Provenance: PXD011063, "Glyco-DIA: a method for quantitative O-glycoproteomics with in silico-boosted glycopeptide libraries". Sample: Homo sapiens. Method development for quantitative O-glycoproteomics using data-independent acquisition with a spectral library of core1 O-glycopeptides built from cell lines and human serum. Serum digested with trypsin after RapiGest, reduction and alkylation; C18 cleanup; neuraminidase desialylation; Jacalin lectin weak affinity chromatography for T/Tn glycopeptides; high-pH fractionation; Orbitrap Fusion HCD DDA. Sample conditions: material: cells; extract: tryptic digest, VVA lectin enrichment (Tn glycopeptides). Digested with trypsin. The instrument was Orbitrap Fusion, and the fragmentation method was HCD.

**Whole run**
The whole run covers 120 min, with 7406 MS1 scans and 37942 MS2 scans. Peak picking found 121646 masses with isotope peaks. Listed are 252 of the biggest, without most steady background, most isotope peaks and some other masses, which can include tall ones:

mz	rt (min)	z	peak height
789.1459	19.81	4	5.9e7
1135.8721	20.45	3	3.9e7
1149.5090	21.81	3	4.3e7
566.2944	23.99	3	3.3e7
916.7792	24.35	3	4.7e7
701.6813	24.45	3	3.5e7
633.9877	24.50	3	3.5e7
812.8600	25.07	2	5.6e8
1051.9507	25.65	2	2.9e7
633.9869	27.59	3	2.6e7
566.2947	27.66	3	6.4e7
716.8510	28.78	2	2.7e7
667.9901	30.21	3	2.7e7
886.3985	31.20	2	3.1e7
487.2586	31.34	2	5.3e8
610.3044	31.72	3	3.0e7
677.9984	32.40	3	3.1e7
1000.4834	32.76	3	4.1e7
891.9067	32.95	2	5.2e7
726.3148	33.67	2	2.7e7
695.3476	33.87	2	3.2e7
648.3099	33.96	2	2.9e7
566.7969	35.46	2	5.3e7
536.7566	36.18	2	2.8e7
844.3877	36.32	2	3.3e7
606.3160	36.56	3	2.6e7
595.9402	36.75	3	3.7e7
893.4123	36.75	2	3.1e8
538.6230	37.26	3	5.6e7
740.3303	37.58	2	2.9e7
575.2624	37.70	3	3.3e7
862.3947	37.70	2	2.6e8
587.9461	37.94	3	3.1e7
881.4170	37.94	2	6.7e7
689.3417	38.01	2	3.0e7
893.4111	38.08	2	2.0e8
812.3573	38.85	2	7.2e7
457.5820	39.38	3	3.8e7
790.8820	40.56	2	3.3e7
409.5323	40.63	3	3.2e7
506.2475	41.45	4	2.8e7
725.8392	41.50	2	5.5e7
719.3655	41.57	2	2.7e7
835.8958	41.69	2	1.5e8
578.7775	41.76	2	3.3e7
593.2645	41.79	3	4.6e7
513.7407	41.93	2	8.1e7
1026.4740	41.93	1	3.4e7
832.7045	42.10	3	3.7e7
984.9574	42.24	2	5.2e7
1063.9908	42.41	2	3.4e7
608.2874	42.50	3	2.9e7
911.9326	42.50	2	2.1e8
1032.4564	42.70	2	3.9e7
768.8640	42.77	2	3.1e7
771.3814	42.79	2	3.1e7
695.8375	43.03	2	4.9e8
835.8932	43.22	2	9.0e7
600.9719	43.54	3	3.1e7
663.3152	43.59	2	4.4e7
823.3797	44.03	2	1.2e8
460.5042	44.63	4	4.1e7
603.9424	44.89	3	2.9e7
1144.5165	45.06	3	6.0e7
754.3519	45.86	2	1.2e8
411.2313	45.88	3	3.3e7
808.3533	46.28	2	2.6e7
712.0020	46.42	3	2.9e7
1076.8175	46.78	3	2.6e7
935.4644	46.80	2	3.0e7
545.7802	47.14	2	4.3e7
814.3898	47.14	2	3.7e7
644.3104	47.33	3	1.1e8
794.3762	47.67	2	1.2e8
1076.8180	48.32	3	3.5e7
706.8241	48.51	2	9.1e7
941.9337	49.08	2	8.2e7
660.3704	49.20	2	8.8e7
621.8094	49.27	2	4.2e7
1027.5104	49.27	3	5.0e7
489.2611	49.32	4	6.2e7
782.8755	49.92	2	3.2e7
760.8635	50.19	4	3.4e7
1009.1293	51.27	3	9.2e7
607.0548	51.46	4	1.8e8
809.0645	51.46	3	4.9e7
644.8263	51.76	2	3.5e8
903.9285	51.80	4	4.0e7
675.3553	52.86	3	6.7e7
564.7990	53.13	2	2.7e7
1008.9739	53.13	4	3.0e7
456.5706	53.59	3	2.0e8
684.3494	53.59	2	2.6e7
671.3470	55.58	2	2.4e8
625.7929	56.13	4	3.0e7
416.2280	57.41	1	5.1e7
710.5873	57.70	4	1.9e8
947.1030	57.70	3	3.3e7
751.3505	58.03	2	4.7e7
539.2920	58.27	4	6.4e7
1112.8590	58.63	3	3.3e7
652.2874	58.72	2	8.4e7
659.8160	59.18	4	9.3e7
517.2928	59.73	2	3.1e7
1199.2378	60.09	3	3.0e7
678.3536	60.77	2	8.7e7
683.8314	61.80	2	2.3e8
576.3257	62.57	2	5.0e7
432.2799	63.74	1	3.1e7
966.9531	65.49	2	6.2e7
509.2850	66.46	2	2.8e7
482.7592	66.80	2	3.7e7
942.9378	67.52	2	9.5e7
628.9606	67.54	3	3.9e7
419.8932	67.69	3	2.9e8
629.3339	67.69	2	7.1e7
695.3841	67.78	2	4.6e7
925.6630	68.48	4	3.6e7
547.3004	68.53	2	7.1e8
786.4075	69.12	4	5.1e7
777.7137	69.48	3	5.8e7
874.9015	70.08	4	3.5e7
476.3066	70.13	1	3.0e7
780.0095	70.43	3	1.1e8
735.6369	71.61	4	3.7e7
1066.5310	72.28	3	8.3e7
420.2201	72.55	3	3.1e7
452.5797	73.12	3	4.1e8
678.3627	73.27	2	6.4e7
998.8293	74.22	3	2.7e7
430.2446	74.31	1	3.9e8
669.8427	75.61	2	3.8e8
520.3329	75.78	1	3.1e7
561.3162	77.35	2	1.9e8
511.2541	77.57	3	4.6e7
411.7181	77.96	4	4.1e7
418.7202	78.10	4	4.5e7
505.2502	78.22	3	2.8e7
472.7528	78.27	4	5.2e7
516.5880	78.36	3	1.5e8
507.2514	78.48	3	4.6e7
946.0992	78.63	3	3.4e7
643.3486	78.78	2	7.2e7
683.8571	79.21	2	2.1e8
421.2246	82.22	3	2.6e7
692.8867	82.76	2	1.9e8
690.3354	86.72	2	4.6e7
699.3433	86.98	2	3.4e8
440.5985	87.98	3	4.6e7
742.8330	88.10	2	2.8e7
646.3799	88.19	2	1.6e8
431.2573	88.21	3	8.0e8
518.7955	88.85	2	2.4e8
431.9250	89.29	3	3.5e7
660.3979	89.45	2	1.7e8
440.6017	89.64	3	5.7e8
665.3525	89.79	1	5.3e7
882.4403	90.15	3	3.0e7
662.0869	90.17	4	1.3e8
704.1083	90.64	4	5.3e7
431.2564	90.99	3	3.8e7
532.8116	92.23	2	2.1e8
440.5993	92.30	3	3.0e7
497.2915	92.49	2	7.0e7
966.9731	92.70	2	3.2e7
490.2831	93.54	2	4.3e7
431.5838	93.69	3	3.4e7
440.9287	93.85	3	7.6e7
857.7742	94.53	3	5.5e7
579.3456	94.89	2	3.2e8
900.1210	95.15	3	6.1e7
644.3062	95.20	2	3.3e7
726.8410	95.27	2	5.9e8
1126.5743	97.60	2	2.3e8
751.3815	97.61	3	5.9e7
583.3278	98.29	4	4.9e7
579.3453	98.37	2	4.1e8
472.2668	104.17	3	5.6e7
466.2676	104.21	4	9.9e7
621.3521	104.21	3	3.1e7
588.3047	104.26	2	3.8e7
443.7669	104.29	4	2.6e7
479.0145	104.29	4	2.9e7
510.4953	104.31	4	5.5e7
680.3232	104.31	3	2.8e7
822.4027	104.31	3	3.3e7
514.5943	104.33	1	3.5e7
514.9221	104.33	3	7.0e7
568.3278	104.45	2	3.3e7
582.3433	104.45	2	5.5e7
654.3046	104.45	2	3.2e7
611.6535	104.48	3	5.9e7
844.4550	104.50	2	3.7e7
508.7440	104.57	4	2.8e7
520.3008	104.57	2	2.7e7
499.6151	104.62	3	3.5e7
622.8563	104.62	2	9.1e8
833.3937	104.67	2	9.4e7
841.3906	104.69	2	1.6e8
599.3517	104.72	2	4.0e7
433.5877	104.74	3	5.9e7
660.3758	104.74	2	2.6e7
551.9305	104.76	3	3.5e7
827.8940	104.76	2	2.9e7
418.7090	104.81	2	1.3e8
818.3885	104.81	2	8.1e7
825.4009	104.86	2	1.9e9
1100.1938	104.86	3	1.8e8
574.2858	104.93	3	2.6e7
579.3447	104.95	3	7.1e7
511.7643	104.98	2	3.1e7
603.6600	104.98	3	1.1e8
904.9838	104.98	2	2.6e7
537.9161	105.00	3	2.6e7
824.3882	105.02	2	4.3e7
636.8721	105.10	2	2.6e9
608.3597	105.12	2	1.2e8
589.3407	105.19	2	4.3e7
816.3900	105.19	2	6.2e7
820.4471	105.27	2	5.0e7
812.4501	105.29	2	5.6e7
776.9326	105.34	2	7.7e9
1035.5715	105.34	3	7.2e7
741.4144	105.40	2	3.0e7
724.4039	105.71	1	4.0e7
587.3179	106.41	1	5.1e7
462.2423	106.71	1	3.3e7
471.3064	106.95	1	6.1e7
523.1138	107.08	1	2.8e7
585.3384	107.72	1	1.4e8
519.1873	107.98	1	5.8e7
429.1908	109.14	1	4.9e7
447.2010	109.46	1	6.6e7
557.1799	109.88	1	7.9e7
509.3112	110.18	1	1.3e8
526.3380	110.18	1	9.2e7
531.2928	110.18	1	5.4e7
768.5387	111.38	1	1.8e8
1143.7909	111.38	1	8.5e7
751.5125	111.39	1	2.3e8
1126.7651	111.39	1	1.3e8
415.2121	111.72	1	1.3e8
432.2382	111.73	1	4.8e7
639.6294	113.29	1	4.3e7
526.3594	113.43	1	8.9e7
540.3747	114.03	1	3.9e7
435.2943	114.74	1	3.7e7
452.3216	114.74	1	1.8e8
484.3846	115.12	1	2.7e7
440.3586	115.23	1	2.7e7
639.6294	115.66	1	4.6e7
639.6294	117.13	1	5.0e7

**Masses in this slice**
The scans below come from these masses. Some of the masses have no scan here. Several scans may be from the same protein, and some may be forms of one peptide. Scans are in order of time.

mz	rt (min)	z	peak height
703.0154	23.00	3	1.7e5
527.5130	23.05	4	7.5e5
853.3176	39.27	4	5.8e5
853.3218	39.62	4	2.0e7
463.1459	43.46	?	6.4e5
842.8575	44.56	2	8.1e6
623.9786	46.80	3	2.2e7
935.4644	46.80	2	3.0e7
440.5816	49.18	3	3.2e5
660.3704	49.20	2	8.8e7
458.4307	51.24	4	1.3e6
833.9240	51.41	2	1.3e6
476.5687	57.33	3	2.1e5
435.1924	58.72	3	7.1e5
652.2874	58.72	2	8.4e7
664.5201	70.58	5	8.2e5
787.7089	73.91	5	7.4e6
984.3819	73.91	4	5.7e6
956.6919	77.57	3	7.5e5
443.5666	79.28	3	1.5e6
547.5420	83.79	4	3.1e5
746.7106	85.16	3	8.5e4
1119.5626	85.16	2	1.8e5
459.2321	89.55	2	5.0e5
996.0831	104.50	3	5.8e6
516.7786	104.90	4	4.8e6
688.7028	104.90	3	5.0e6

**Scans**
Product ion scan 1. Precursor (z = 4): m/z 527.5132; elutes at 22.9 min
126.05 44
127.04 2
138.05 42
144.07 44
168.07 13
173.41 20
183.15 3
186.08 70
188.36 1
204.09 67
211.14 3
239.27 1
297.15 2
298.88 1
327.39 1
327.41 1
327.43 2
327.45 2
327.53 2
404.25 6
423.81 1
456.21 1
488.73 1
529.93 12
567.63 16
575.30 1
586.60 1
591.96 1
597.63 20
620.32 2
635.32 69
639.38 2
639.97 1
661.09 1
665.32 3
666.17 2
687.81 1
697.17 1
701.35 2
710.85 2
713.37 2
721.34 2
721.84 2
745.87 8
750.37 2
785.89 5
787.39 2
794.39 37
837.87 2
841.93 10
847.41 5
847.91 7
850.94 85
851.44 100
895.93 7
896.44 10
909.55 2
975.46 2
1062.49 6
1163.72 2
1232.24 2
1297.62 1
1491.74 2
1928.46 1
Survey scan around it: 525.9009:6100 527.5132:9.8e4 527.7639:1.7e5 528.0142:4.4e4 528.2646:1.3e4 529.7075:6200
Peak annotations:
- 851.44: Y0++ 13C
- 850.94: Y0++
- 186.08: ox HexNAc-H2O
- 635.32: Y1+++
- 204.09: ox HexNAc
- 144.07: ox HexNAc fragment
- 138.05: ox HexNAc fragment
- 794.39: y14++
- 567.63: Y0+++
- 168.07: ox HexNAc-2H2O
- 529.93: y14+++
- 745.87: y13++
- 404.25: y3
- 1062.49: y9
- 785.89: y14-NH3++
- 211.14: b2
- 183.15: a2
- 639.38: b6
- 620.32: y5
- 975.46: y8
- 297.15: int. PAQ
- 701.35: y12-H2O++
- 713.37: b13++
- 1297.62: b12
Rank 1: IPAQTKSPEETDKEK with O-linked sugar of composition HexNAc2 (+406.159 Da) (unlocalised)
Est. probability: 0.90
Source protein: Syndecan-2 (SDC2, P34741)

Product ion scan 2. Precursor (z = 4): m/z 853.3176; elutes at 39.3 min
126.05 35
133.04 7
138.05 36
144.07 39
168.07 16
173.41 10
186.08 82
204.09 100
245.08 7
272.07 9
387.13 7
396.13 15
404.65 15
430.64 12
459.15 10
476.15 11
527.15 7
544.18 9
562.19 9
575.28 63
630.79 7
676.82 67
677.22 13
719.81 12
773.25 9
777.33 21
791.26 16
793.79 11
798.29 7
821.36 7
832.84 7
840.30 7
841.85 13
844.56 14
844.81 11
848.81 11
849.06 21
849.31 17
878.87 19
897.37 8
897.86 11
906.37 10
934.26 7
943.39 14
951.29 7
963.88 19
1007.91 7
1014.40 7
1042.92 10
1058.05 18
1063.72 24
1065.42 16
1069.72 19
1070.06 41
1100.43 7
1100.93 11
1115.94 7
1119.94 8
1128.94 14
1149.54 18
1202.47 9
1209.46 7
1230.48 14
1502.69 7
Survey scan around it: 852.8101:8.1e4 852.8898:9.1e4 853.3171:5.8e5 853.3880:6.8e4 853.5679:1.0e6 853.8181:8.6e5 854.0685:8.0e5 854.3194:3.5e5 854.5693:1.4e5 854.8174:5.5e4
Peak annotations:
- 204.09: ox HexNAc
- 186.08: ox HexNAc-H2O
- 575.28: y10++
- 1070.06: Y0+++ 13C
- 144.07: ox HexNAc fragment
- 138.05: ox HexNAc fragment
- 777.33: y13++
- 963.88: y16++
- 1069.72: Y0+++
- 1149.54: y10
- 168.07: ox HexNAc-2H2O
- 791.26: b7
- 1128.94: y20++
- 677.22: b6
- 841.85: y14++
- 719.81: y12++
- 897.86: y15-NH3++
- 1100.93: y19++ 13C
- 1042.92: y18++
- 906.37: y15++
- 544.18: b5-H2O
- 272.07: b2-NH3
- 562.19: b5
- 773.25: b7-H2O
- 1119.94: y20-H2O++
- 897.37: y15-H2O++
- 133.04: imm(C(cam))
- 832.84: y14-H2O++
- 934.26: b8-NH3
- 630.79: y11-H2O++
- 1014.40: y17++
- 951.29: b8
- 245.08: int. DE
- 1100.43: y19++
Rank 1: QC[+57.0215]DGTDNC[+57.0215]GDGTDEEDC[+57.0215]EPPTAHTTHC[+57.0215]K + O-linked sugar of composition HexNAc1 (+203.079 Da) (site open)
Est. probability: 0.90
Source protein: Prolow-density lipoprotein receptor-related protein 1 (LRP1, Q07954)

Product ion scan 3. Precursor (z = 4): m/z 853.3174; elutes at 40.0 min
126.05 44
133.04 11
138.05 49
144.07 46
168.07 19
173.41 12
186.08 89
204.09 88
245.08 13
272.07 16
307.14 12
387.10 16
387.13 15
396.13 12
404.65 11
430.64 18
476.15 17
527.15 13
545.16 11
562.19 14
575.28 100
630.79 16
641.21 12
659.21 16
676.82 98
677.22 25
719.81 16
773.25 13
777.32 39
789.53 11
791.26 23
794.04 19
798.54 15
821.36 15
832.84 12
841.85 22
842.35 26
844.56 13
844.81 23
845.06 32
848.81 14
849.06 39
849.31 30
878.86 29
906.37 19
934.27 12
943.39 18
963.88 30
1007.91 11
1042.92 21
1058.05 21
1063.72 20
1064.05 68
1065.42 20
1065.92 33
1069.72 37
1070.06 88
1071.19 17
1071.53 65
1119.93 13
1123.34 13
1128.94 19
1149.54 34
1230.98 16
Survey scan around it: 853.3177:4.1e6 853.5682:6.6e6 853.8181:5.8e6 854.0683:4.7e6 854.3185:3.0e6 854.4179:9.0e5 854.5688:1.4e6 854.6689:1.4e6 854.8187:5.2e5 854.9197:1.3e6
Peak annotations:
- 575.28: y10++
- 186.08: ox HexNAc-H2O
- 1070.06: Y0+++ 13C
- 204.09: ox HexNAc
- 138.05: ox HexNAc fragment
- 144.07: ox HexNAc fragment
- 777.32: y13++
- 1069.72: Y0+++
- 1149.54: y10
- 963.88: y16++
- 842.35: y14++ 13C
- 677.22: b6
- 791.26: b7
- 841.85: y14++
- 1042.92: y18++
- 906.37: y15++
- 168.07: ox HexNAc-2H2O
- 1128.94: y20++
- 659.21: b6-H2O
- 272.07: b2-NH3
- 719.81: y12++
- 387.10: b3-NH3
- 630.79: y11-H2O++
- 562.19: b5
- 1119.93: y20-H2O++
- 773.25: b7-H2O
- 1123.34: b10
- 245.08: int. DE
- 832.84: y14-H2O++
- 307.14: y2
- 934.27: b8-NH3
- 133.04: imm(C(cam))
- 545.16: b5-NH3
Rank 1: QC[+57.0215]DGTDNC[+57.0215]GDGTDEEDC[+57.0215]EPPTAHTTHC[+57.0215]K with O-linked sugar of composition HexNAc1 (+203.079 Da) (unlocalised)
Est. probability: 0.90
Source protein: Prolow-density lipoprotein receptor-related protein 1 (LRP1, Q07954)

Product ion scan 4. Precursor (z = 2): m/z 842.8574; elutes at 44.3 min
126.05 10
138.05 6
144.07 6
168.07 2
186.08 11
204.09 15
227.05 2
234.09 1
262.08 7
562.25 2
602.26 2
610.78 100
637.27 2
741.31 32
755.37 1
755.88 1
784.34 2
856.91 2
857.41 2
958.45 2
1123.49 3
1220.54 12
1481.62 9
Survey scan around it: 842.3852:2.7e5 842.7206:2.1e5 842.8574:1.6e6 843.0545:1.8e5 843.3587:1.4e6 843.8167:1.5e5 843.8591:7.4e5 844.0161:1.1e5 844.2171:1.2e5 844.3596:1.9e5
Peak annotations: no assignments
Rank 1: not identified

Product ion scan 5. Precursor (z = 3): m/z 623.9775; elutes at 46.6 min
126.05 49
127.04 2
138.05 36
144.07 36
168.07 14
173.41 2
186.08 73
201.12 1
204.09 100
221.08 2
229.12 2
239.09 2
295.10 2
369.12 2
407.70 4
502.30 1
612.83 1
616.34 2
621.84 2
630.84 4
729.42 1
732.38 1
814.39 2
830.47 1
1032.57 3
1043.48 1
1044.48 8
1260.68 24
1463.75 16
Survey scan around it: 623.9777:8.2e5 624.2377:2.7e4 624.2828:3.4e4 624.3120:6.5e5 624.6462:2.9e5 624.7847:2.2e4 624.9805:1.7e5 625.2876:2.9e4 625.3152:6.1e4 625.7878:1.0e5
Peak annotations:
- 204.09: ox HexNAc
- 186.08: ox HexNAc-H2O
- 138.05: ox HexNAc fragment
- 144.07: ox HexNAc fragment
- 1260.68: Y0
- 1463.75: Y1
- 168.07: ox HexNAc-2H2O
- 630.84: Y0++
- 1032.57: y9
- 616.34: y5
- 229.12: b2
- 201.12: a2
- 830.47: y7
- 729.42: y6
- 732.38: Y1++
- 502.30: y4
Rank 1: VETTTLNIQNK and O-linked sugar of composition HexNAc3 (+609.238 Da), position not fixed by the fragments
Est. probability: 0.90
Source protein: Syndecan-2 (SDC2, P34741)

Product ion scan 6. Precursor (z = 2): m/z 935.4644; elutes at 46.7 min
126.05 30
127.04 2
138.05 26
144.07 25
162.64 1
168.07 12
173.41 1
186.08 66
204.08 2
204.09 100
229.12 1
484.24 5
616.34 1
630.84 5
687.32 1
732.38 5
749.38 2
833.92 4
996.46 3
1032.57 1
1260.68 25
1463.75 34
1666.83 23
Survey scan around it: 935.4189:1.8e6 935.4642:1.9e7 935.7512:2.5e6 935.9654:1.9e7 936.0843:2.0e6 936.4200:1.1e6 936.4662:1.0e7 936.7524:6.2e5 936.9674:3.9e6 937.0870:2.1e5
Peak annotations: no assignments
Rank 1: no reliable match

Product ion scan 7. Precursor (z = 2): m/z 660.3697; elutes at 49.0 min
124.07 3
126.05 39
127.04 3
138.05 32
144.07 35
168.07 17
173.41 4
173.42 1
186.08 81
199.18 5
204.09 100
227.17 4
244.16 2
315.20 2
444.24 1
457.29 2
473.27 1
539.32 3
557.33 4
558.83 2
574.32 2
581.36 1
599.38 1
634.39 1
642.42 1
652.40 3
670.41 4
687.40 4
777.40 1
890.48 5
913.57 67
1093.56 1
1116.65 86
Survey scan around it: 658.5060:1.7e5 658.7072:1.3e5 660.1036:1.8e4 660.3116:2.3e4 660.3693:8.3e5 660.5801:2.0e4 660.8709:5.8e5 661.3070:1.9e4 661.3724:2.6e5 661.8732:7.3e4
Peak annotations:
- 204.09: ox HexNAc
- 1116.65: Y1
- 186.08: ox HexNAc-H2O
- 913.57: Y0
- 144.07: ox HexNAc fragment
- 138.05: ox HexNAc fragment
- 168.07: ox HexNAc-2H2O
- 199.18: a2
- 687.40: y7
- 227.17: b2
- 670.41: b7
- 652.40: b7-H2O
- 558.83: Y1++
- 244.16: y2
- 457.29: Y0++
- 315.20: y3
- 574.32: y6
- 599.38: b6
- 473.27: y5
- 581.36: b6-H2O
- 642.42: a7
Rank 1: ILLTSAAPK with O-linked sugar of composition HexNAc2 (+406.159 Da); the site is not settled
Est. probability: 0.90
Source protein: Syndecan-2 (SDC2, P34741)

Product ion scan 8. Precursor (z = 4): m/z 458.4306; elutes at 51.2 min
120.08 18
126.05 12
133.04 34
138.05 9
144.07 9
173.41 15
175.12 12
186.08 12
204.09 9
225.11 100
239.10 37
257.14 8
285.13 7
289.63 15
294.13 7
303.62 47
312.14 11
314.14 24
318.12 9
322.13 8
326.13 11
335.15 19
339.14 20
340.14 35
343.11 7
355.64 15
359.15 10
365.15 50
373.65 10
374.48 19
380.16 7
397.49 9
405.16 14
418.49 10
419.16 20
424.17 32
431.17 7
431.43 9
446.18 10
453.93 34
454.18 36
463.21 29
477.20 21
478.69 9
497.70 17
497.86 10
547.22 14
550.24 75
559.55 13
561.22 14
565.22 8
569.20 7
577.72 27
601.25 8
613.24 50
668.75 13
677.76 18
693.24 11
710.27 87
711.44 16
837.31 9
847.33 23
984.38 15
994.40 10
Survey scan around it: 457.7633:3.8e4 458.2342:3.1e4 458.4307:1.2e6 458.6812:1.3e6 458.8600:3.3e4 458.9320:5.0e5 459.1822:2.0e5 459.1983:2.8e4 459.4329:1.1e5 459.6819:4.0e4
Peak annotations:
- 710.27: y5
- 550.24: y4
- 613.24: y9++
- 303.62: b4++
- 239.10: b3++
- 454.18: precursor-NH3++++
- 340.14: b2
- 453.93: precursor-H2O++++
- 133.04: imm(C(cam))
- 424.17: y6++
- 463.21: y3
- 577.72: y8++
- 847.33: y6
- 477.20: b3
- 419.16: b6++
- 339.14: b5++
- 335.15: y2
- 374.48: b8+++
- 677.76: y10++
- 120.08: imm(F)
- 497.70: y7++
- 355.64: y5++
- 984.38: b7
- 561.22: b8++
- 668.75: y10-H2O++
- 175.12: y1
- 312.14: a2
- 693.24: y5-NH3
- 497.86: y11+++
- 994.40: y7
- 446.18: y3-NH3
- 837.31: b6
- 318.12: y2-NH3
- 257.14: int. FH-CO
- 322.13: b2-H2O
- 565.22: y12+++
- 569.20: y8-NH3++
- 285.13: int. FH
Rank 1: HW[+15.9949]HEAC[+57.0215]FHC[+57.0215]SQC[+57.0215]R
Est. probability: 0.85
Source protein: Four and a half LIM domains protein 2 (FHL2, Q14192)

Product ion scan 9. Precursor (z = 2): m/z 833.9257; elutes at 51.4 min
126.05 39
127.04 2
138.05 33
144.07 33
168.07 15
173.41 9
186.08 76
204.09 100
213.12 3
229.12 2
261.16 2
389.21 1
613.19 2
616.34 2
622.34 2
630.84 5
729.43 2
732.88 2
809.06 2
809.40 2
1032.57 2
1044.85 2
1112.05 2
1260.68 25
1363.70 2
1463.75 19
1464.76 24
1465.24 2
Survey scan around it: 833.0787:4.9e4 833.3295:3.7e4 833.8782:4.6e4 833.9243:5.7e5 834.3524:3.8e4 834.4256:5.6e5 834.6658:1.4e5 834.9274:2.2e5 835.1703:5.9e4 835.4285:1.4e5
Peak annotations:
- 204.09: ox HexNAc
- 186.08: ox HexNAc-H2O
- 138.05: ox HexNAc fragment
- 144.07: ox HexNAc fragment
- 1260.68: Y0
- 1464.76: Y1 13C
- 1463.75: Y1
- 168.07: ox HexNAc-2H2O
- 630.84: Y0++
- 616.34: y5
- 229.12: b2
- 261.16: y2
- 1032.57: y9
- 729.43: y6
- 389.21: y3
Rank 1: VETTTLNIQNK with O-linked sugar of composition HexNAc2 (+406.159 Da) (unlocalised)
Est. probability: 0.90
Source protein: Syndecan-2 (SDC2, P34741)

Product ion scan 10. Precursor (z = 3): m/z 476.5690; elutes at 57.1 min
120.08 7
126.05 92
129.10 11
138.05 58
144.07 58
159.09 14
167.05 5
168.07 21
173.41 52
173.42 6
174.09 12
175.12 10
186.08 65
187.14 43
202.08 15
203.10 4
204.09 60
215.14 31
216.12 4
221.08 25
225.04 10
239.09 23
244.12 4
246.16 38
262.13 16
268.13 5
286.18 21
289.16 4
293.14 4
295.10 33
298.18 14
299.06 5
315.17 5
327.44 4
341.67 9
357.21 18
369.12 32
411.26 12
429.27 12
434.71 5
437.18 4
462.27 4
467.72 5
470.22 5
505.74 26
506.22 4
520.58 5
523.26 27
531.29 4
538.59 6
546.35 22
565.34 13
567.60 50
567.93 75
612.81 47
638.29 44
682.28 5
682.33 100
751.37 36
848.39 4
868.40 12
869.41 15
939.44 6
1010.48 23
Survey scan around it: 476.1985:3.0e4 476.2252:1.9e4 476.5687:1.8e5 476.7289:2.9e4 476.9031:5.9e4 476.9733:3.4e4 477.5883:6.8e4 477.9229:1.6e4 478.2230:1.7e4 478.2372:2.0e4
Peak annotations:
- 682.33: y6
- 186.08: ox HexNAc-H2O
- 204.09: ox HexNAc
- 144.07: ox HexNAc fragment
- 138.05: ox HexNAc fragment
- 612.81: Y0++
- 187.14: a2
- 246.16: y2
- 215.14: b2
- 505.74: y9++
- 1010.48: y9
- 168.07: ox HexNAc-2H2O
- 286.18: b3
- 357.21: b4
- 159.09: imm(W)
- 868.40: y7
- 175.12: y1
- 341.67: y6++
- 939.44: y8
- 434.71: y7++
- 470.22: y8++
- 293.14: y5++
- 437.18: int. PHSD
Rank 1: TIAAWPHSDAR + O-linked sugar of composition HexNAc1 (+203.079 Da) (site open)
Est. probability: 0.90
Source protein: Leucine-rich repeat neuronal protein 4 (LRRN4, Q8WUT4)

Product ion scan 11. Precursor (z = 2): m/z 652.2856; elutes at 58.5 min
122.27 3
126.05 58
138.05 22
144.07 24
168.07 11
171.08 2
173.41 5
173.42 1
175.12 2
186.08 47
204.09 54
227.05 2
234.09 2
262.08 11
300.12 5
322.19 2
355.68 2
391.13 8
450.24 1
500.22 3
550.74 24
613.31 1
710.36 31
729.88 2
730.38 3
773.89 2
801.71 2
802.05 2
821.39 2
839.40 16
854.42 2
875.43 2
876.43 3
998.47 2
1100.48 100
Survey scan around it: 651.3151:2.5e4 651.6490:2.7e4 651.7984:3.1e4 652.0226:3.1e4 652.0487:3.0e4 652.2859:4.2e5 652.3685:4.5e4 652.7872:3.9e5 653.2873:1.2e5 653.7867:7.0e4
Peak annotations:
- 1100.48: Y0
- 204.09: ox HexNAc
- 186.08: ox HexNAc-H2O
- 710.36: y5
- 144.07: ox HexNAc fragment
- 550.74: Y0++
- 138.05: ox HexNAc fragment
- 839.40: y6
- 262.08: b2
- 168.07: ox HexNAc-2H2O
- 391.13: b3
- 500.22: y7++
- 234.09: a2
- 175.12: y1
- 322.19: y2
- 355.68: y5++
- 821.39: y6-H2O
- 450.24: y3
- 613.31: y4
Rank 1: T[+203.0794]C[+57.0215]EPYQFR
Est. probability: 0.90
Source protein: Prolow-density lipoprotein receptor-related protein 1 (LRP1, Q07954)

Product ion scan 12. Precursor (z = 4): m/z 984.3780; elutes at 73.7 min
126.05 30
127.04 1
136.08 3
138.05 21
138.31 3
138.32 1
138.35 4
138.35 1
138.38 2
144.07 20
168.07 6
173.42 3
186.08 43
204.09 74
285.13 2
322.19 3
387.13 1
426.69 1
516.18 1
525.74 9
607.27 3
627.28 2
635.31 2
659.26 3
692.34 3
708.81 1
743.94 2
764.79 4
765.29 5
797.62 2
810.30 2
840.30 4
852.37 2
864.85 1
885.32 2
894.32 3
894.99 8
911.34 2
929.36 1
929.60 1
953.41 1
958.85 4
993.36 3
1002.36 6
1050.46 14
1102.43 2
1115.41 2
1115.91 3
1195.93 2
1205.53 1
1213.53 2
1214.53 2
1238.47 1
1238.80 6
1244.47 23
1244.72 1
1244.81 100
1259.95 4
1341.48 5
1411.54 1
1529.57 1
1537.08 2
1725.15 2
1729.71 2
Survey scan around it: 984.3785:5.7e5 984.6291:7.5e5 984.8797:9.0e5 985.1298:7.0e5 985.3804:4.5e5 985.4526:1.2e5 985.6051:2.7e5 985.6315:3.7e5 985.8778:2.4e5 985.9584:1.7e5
Peak annotations:
- 204.09: ox HexNAc
- 186.08: ox HexNAc-H2O
- 1244.47: Y0+++
- 138.05: ox HexNAc fragment
- 144.07: ox HexNAc fragment
- 1050.46: y9
- 525.74: y9++
- 168.07: ox HexNAc-2H2O
- 1002.36: b17++
- 765.29: b12++ 13C
- 1341.48: b22++
- 840.30: b21+++
- 764.79: b12++
- 1259.95: b21++
- 958.85: b16++
- 894.32: b15++
- 692.34: y6
- 659.26: b5
- 322.19: y2
- 1115.91: b19++ 13C
- 136.08: imm(Y)
- 993.36: b17-H2O++
- 607.27: y10++
- 285.13: b2
- 635.31: y5
- 1115.41: b19++
- 852.37: y7
- 885.32: b15-H2O++
- 911.34: b7
- 1214.53: y10 13C
- 1102.43: y19++
- 1213.53: y10
- 743.94: b19+++
- 1537.08: y26++
- 426.69: y7++
- 864.85: y14++
- 953.41: y8
- 516.18: int. PEC[+57.0215]E
- 387.13: int. PEC[+57.0215]
Rank 1: HFVC[+57.0215]DHDRDC[+57.0215]ADGSDESPEC[+57.0215]EYPTC[+57.0215]GPSEFR + O-linked sugar of composition HexNAc1 (+203.079 Da) (site open)
Est. probability: 0.90
Source protein: Prolow-density lipoprotein receptor-related protein 1 (LRP1, Q07954)

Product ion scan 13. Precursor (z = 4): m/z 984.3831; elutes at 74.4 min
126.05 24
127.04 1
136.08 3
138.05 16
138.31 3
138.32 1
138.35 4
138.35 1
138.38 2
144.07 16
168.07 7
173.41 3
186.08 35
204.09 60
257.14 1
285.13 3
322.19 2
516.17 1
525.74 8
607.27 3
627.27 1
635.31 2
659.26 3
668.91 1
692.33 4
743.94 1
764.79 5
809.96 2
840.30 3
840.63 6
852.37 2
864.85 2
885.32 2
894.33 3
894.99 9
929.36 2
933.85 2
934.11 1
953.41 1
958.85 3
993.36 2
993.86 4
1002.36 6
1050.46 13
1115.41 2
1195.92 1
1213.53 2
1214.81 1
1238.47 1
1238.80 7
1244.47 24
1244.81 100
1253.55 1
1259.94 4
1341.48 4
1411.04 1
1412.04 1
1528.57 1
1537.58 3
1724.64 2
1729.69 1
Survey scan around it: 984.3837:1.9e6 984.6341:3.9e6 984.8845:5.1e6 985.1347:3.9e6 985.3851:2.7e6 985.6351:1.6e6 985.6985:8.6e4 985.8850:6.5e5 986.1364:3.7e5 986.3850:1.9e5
Peak annotations:
- 1244.81: Y0+++ 13C
- 204.09: ox HexNAc
- 186.08: ox HexNAc-H2O
- 1244.47: Y0+++
- 138.05: ox HexNAc fragment
- 144.07: ox HexNAc fragment
- 1050.46: y9
- 525.74: y9++
- 168.07: ox HexNAc-2H2O
- 840.63: b21+++ 13C
- 1002.36: b17++
- 764.79: b12++
- 993.86: b17-NH3++
- 1259.94: b21++
- 1341.48: b22++
- 692.33: y6
- 840.30: b21+++
- 894.33: b15++
- 136.08: imm(Y)
- 607.27: y10++
- 958.85: b16++
- 659.26: b5
- 285.13: b2
- 852.37: y7
- 1115.41: b19++
- 322.19: y2
- 993.36: b17-H2O++
- 864.85: y14++
- 1213.53: y10
- 635.31: y5
- 885.32: b15-H2O++
- 1528.57: b12
- 257.14: a2
- 516.17: int. PEC[+57.0215]E
- 743.94: b19+++
- 1411.04: y24++
- 953.41: y8
Rank 1: HFVC[+57.0215]DHDRDC[+57.0215]ADGSDESPEC[+57.0215]EYPTC[+57.0215]GPSEFR and O-linked sugar of composition HexNAc1 (+203.079 Da), position not fixed by the fragments
Est. probability: 0.90
Source protein: Prolow-density lipoprotein receptor-related protein 1 (LRP1, Q07954)

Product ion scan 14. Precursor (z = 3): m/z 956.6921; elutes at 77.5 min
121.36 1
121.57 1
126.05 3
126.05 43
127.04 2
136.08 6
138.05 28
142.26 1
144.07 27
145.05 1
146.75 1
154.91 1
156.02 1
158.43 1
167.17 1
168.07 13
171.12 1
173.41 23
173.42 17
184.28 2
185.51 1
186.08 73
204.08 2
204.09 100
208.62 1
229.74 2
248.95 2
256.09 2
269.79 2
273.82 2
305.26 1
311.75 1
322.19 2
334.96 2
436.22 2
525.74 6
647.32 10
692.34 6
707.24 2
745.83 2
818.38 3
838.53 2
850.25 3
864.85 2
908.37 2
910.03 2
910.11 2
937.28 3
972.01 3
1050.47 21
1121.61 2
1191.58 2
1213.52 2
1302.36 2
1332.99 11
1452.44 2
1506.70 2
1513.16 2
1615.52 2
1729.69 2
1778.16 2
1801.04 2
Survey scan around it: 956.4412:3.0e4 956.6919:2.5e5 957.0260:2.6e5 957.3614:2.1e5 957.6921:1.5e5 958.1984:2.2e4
Peak annotations: no assignments
Rank 1: unidentified

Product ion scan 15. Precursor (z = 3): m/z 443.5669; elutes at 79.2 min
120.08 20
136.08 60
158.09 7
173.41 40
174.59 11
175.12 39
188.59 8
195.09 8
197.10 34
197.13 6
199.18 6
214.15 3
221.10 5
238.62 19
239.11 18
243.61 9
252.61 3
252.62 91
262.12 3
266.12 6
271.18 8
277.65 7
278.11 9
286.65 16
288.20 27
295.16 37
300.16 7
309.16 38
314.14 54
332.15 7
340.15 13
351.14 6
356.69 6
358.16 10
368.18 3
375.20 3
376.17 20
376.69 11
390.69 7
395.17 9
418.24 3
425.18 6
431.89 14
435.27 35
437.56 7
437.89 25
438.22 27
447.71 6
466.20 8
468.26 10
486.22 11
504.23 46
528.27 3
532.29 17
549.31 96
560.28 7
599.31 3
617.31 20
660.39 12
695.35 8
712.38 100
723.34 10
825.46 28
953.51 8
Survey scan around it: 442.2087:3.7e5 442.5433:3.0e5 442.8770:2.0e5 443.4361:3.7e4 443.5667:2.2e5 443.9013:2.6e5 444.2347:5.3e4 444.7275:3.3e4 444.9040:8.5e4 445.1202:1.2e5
Peak annotations:
- 712.38: y5
- 549.31: y4
- 252.62: b4++
- 136.08: imm(Y)
- 504.23: b4
- 175.12: y1
- 309.16: b5++
- 435.27: y3
- 825.46: y6
- 438.22: precursor-NH3+++ 13C
- 288.20: y2
- 437.89: precursor-NH3+++
- 617.31: b5
- 376.17: b3
- 120.08: imm(F)
- 239.11: b2
- 532.29: y4-NH3
- 486.22: b4-H2O
- 358.16: b3-H2O
- 243.61: b4-H2O++
- 278.11: int. YN
- 695.35: y5-NH3
- 188.59: b3++
- 953.51: y7
- 271.18: y2-NH3
- 158.09: y1-NH3
- 300.16: b5-H2O++
- 437.56: precursor-H2O+++
- 390.69: b6++
- 447.71: b7++
- 266.12: int. HQ
- 425.18: int. YNF
- 356.69: y5++
- 221.10: b2-H2O
- 262.12: int. NF
- 375.20: int. NFL
- 599.31: b5-H2O
- 418.24: y3-NH3
Rank 1: HTHQLYNFLR
Est. probability: 0.99
Source protein: MIT domain-containing protein 1 (MITD1, Q8WV92)

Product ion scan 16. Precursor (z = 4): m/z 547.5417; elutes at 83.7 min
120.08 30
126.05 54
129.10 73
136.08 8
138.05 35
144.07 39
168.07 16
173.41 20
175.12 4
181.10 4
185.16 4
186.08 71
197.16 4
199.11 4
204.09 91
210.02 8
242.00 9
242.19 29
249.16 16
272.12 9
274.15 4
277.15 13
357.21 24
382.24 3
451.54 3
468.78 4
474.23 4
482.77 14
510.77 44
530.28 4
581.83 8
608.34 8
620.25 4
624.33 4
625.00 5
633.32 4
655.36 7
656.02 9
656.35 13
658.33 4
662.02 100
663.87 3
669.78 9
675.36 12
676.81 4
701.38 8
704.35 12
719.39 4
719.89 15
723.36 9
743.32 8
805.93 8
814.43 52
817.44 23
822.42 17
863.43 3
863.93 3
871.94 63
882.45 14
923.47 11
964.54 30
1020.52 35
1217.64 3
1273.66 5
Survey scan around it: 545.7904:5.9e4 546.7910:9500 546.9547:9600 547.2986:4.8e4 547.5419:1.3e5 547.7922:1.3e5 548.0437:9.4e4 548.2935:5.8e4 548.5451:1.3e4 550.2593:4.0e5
Peak annotations:
- 662.02: Y0+++
- 204.09: ox HexNAc
- 186.08: ox HexNAc-H2O
- 871.94: y15++
- 814.43: y14++
- 510.77: y8++
- 144.07: ox HexNAc fragment
- 138.05: ox HexNAc fragment
- 1020.52: y8
- 120.08: imm(F)
- 964.54: b9
- 242.19: b2
- 357.21: b3
- 822.42: y6
- 168.07: ox HexNAc-2H2O
- 482.77: b9++
- 675.36: y5
- 923.47: y7
- 608.34: int. PEKGPV
- 581.83: b11++
- 701.38: y12++
- 655.36: b12++
- 1273.66: y11
- 719.39: b13++
- 658.33: y5-NH3
- 474.23: int. PTFQ
- 181.10: int. PT-H2O
- 199.11: int. PT
- 624.33: y16+++
- 530.28: y4-NH3
- 274.15: y4++
- 175.12: y1
- 863.93: y15-NH3++ 13C
- 382.24: int. KGPV
- 863.43: y15-NH3++
Rank 1: LKDPEKGPVPT[+203.0794]FQPFQR
Est. probability: 0.90
Source protein: Negative elongation factor E (NELFE, P18615)

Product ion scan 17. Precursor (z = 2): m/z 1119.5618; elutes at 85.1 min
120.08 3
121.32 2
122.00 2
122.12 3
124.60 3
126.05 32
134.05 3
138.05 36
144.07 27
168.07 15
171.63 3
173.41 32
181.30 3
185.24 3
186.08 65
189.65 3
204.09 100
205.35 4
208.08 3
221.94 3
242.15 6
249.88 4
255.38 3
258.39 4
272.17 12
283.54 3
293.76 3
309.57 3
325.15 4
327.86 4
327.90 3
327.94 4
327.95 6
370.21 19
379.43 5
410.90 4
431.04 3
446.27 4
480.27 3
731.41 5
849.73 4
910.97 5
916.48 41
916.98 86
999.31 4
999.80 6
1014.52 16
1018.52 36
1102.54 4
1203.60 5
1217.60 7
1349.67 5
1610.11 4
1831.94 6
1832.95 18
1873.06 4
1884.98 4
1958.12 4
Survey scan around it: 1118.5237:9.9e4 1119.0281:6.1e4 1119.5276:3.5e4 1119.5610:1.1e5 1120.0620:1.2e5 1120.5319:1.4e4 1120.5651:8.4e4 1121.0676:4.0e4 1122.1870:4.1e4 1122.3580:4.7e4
Peak annotations: no assignments
Rank 1: unidentified

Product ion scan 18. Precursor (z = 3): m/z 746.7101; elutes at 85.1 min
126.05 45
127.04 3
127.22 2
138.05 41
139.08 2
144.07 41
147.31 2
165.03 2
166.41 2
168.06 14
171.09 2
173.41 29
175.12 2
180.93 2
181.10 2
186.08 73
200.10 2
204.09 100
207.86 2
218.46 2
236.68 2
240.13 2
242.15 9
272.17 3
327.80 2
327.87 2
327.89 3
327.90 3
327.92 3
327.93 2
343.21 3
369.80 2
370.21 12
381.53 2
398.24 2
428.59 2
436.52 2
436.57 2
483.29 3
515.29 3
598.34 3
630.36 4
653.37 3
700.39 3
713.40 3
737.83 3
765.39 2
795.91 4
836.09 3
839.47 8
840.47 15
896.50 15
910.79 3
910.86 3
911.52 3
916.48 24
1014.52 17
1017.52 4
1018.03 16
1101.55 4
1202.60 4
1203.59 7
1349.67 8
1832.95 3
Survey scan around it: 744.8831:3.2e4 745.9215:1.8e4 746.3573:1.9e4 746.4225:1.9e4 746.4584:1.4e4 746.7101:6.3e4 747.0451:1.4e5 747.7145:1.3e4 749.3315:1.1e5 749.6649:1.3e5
Peak annotations:
- 204.09: ox HexNAc
- 186.08: ox HexNAc-H2O
- 138.05: ox HexNAc fragment
- 144.07: ox HexNAc fragment
- 916.48: Y0++
- 1014.52: y10
- 1018.03: Y1++
- 168.06: ox HexNAc-2H2O
- 370.21: b3
- 242.15: b2
- 1349.67: y13
- 630.36: b5
- 795.91: y15++
- 1202.60: y12
- 1101.55: y11
- 272.17: y2
- 515.29: y5
- 713.40: b6-H2O
- 483.29: b4
- 343.21: y3
- 175.12: y1
- 240.13: int. AAP
Rank 1: IQQLFTSPESSVTAAPR and O-linked sugar of composition HexNAc2 (+406.159 Da), position not fixed by the fragments
Est. probability: 0.90
Source protein: Protein FAM3A (FAM3A, P98173)

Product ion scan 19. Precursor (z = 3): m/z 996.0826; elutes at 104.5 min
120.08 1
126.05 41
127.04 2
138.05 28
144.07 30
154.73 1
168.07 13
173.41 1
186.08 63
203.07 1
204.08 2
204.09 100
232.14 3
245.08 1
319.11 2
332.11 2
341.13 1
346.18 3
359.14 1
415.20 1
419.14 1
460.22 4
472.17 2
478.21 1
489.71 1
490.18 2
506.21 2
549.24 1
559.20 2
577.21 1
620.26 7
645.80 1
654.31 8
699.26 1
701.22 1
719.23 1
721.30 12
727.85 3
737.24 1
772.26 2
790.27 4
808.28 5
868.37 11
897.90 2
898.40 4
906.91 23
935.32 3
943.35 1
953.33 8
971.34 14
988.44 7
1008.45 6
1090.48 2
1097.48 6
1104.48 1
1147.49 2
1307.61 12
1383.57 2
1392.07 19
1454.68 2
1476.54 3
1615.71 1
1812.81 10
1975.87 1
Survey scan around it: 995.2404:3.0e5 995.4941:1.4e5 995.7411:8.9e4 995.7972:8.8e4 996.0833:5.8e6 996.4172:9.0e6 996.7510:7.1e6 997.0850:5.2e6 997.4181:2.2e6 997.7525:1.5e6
Peak annotations:
- 204.09: ox HexNAc
- 186.08: ox HexNAc-H2O
- 144.07: ox HexNAc fragment
- 138.05: ox HexNAc fragment
- 906.91: y15++
- 1392.07: Y0++
- 971.34: b9
- 168.07: ox HexNAc-2H2O
- 721.30: y6
- 1307.61: y11
- 868.37: y7
- 1812.81: y15
- 654.31: y11++
- 953.33: b9-H2O
- 620.26: y5
- 988.44: y16++
- 1097.48: y9
- 808.28: b8
- 460.22: y4
- 898.40: y15-NH3++
- 790.27: b8-H2O
- 232.14: y2
- 1476.54: b13
- 727.85: y12++
- 346.18: y3
- 1454.68: y12
- 506.21: int. PTC[+57.0215]F
- 490.18: b5
- 897.90: y15-H2O++
- 472.17: b5-H2O
- 1147.49: y19++
- 332.11: b3
- 559.20: b6-H2O
- 319.11: int. ASC[+57.0215]
- 359.14: int. PTC[+57.0215]
- 245.08: int. DE
- 577.21: b6
- 549.24: y9++
- 943.35: a9
- 120.08: imm(F)
- 341.13: int. PTC[+57.0215]-H2O
- 737.24: b7
- 1975.87: y16
- 719.23: b7-H2O
- 203.07: b2
- 419.14: b4
- 489.71: y8-H2O++
Rank 1: SDESASC[+57.0215]AYPTC[+57.0215]FPLTQFTC[+57.0215]NNGR with O-linked sugar of composition HexNAc1 (+203.079 Da) (unlocalised)
Est. probability: 0.90
Source protein: Prolow-density lipoprotein receptor-related protein 1 (LRP1, Q07954)

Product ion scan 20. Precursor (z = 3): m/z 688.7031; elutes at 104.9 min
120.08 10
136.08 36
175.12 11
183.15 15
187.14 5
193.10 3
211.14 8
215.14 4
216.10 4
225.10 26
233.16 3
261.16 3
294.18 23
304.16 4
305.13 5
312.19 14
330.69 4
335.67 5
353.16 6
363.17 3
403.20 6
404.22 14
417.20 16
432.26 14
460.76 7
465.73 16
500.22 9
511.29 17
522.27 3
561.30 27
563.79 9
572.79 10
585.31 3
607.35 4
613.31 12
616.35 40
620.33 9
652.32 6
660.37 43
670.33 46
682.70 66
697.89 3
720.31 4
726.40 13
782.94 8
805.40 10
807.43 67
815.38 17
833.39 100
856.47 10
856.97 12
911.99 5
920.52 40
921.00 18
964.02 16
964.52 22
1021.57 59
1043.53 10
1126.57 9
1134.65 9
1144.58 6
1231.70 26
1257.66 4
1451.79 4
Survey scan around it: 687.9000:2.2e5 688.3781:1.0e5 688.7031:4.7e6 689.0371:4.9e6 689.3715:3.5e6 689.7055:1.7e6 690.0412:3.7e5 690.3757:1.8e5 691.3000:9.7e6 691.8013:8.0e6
Peak annotations:
- 833.39: b7
- 807.43: y6
- 682.70: precursor-H2O+++
- 1021.57: y8
- 670.33: b6
- 660.37: y5
- 616.35: y10++
- 920.52: y7
- 136.08: imm(Y)
- 561.30: y4
- 1231.70: y10
- 225.10: b2
- 294.18: int. PIT-H2O
- 964.52: y16++ 13C
- 511.29: y8++
- 815.38: b7-H2O
- 964.02: y16++
- 465.73: b8++
- 417.20: b7++
- 183.15: int. PI-CO
- 404.22: y6++
- 312.19: int. PIT
- 432.26: y3
- 726.40: y12++
- 613.31: b5
- 856.97: y14++ 13C
- 175.12: y1
- 805.40: a7
- 572.79: b10++
- 120.08: imm(F)
- 856.47: y14++
- 1043.53: b9
- 563.79: b10-H2O++
- 500.22: b4
- 620.33: b11-H2O++
- 1126.57: b10-H2O
- 1134.65: y9
- 211.14: int. PI
- 782.94: y13++
- 460.76: y7++
- 652.32: b6-H2O
- 1144.58: b10
- 353.16: b3
- 911.99: y15-NH3++
- 187.14: int. IT-CO
- 335.67: b6++
- 215.14: int. IT
- 216.10: int. SQ
- 304.16: y2
- 330.69: y5++
- 607.35: y10-H2O++
- 1257.66: b11
- 1451.79: y12
- 363.17: int. SQF
- 697.89: y11++
- 233.16: int. FI-CO
- 522.27: b9++
- 585.31: a5
- 261.16: int. FI
Rank 1: HSQFIGYPITLFVEKER
Est. probability: 0.99
Source protein: Heat shock protein HSP 90-alpha (HSP90AA1, P07900)

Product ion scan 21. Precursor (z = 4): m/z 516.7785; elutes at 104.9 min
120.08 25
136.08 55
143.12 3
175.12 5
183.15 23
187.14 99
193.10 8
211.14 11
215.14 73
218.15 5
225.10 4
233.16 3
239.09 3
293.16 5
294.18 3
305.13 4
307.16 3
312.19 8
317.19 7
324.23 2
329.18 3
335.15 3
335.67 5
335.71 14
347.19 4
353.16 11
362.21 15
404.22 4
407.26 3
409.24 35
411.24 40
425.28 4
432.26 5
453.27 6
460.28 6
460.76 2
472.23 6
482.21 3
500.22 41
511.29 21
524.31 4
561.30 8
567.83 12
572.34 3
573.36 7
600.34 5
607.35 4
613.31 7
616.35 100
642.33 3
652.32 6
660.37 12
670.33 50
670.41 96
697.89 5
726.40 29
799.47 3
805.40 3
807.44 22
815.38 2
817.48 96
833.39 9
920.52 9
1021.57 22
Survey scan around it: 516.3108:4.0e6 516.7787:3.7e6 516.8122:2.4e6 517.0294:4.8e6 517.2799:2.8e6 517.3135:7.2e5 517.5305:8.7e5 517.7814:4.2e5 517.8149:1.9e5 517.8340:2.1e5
Same neutral mass as scan 20, at another charge and at about the same time. Shared peaks include scan 20's y6++, y7, y7++, y8, y8++, y10++, y11++ and y12++.
Peak annotations:
- 616.35: y10++
- 187.14: int. IT-CO
- 215.14: int. IT
- 136.08: imm(Y)
- 670.33: b6
- 500.22: b4
- 411.24: y10+++
- 726.40: y12++
- 120.08: imm(F)
- 183.15: int. PI-CO
- 807.44: y6
- 1021.57: y8
- 511.29: y8++
- 362.21: int. TLF
- 660.37: y5
- 567.83: y9++
- 211.14: int. PI
- 353.16: b3
- 920.52: y7
- 833.39: b7
- 561.30: y4
- 312.19: int. PIT
- 613.31: b5
- 652.32: b6-H2O
- 472.23: a4
- 697.89: y11++
- 432.26: y3
- 175.12: y1
- 335.67: b6++
- 607.35: y10-H2O++
- 404.22: y6++
- 425.28: int. PITL
- 225.10: b2
- 572.34: int. PITLF
- 307.16: b5++
- 482.21: b4-H2O
- 294.18: int. PIT-H2O
- 335.15: b3-H2O
- 805.40: a7
- 642.33: a6
- 460.76: y7++
- 815.38: b7-H2O
Rank 1: HSQFIGYPITLFVEKER
Est. probability: 0.99
Source protein: Heat shock protein HSP 90-alpha (HSP90AA1, P07900)

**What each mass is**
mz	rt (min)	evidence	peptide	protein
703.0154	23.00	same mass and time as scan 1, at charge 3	IPAQTKSPEETDKEK and O-linked sugar of composition HexNAc2 (+406.159 Da), position not fixed by the fragments	SDC2
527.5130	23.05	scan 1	IPAQTKSPEETDKEK + O-linked sugar of composition HexNAc2 (+406.159 Da) (site open)	SDC2
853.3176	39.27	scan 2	QC[+57.0215]DGTDNC[+57.0215]GDGTDEEDC[+57.0215]EPPTAHTTHC[+57.0215]K plus O-linked sugar of composition HexNAc1 (+203.079 Da), site not determined	LRP1
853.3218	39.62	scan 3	QC[+57.0215]DGTDNC[+57.0215]GDGTDEEDC[+57.0215]EPPTAHTTHC[+57.0215]K + O-linked sugar of composition HexNAc1 (+203.079 Da) (site open)	LRP1
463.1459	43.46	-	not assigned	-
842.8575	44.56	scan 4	not assigned	-
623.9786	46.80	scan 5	VETTTLNIQNK with O-linked sugar of composition HexNAc3 (+609.238 Da) (unlocalised)	SDC2
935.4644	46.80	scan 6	not assigned	-
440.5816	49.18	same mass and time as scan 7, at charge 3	ILLTSAAPK with O-linked sugar of composition HexNAc2 (+406.159 Da); the site is not settled	SDC2
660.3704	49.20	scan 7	ILLTSAAPK, carrying O-linked sugar of composition HexNAc2 (+406.159 Da) at an undetermined site	SDC2
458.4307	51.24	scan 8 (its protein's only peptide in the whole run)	HW[+15.9949]HEAC[+57.0215]FHC[+57.0215]SQC[+57.0215]R	FHL2 (rests on one peptide)
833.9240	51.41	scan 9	VETTTLNIQNK with O-linked sugar of composition HexNAc2 (+406.159 Da) (unlocalised)	SDC2
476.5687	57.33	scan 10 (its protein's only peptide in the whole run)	TIAAWPHSDAR with O-linked sugar of composition HexNAc1 (+203.079 Da); the site is not settled	LRRN4 (rests on one peptide)
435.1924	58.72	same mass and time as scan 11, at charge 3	T[+203.0794]C[+57.0215]EPYQFR	LRP1
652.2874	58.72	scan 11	T[+203.0794]C[+57.0215]EPYQFR	LRP1
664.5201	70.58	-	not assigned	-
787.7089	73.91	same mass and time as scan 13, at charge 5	HFVC[+57.0215]DHDRDC[+57.0215]ADGSDESPEC[+57.0215]EYPTC[+57.0215]GPSEFR plus O-linked sugar of composition HexNAc1 (+203.079 Da), site not determined	LRP1
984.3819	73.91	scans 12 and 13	HFVC[+57.0215]DHDRDC[+57.0215]ADGSDESPEC[+57.0215]EYPTC[+57.0215]GPSEFR + O-linked sugar of composition HexNAc1 (+203.079 Da) (site open)	LRP1
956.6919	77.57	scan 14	not assigned	-
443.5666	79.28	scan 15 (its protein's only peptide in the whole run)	HTHQLYNFLR	MITD1 (rests on one peptide)
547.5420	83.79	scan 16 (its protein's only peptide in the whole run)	LKDPEKGPVPT[+203.0794]FQPFQR	NELFE (rests on one peptide)
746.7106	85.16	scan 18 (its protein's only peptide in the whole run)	IQQLFTSPESSVTAAPR, carrying O-linked sugar of composition HexNAc2 (+406.159 Da) at an undetermined site	FAM3A (rests on one peptide)
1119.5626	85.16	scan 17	not assigned	-
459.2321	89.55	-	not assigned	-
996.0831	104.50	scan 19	SDESASC[+57.0215]AYPTC[+57.0215]FPLTQFTC[+57.0215]NNGR with O-linked sugar of composition HexNAc1 (+203.079 Da); the site is not settled	LRP1
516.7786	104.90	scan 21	HSQFIGYPITLFVEKER	HSP90AA1
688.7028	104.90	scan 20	HSQFIGYPITLFVEKER	HSP90AA1

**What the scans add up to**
- Scans 1, 5, 7 and 9: 3 peptides of Syndecan-2 (SDC2, P34741). These scans cover residues 77-111 of its 201 residues.
- Scans 2, 3, 11, 12, 13 and 19: 4 peptides of Prolow-density lipoprotein receptor-related protein 1 (LRP1, Q07954). These scans cover residues 965-988, 2834-2864, 3535-3542 and 3715-3742 of its 4544 residues.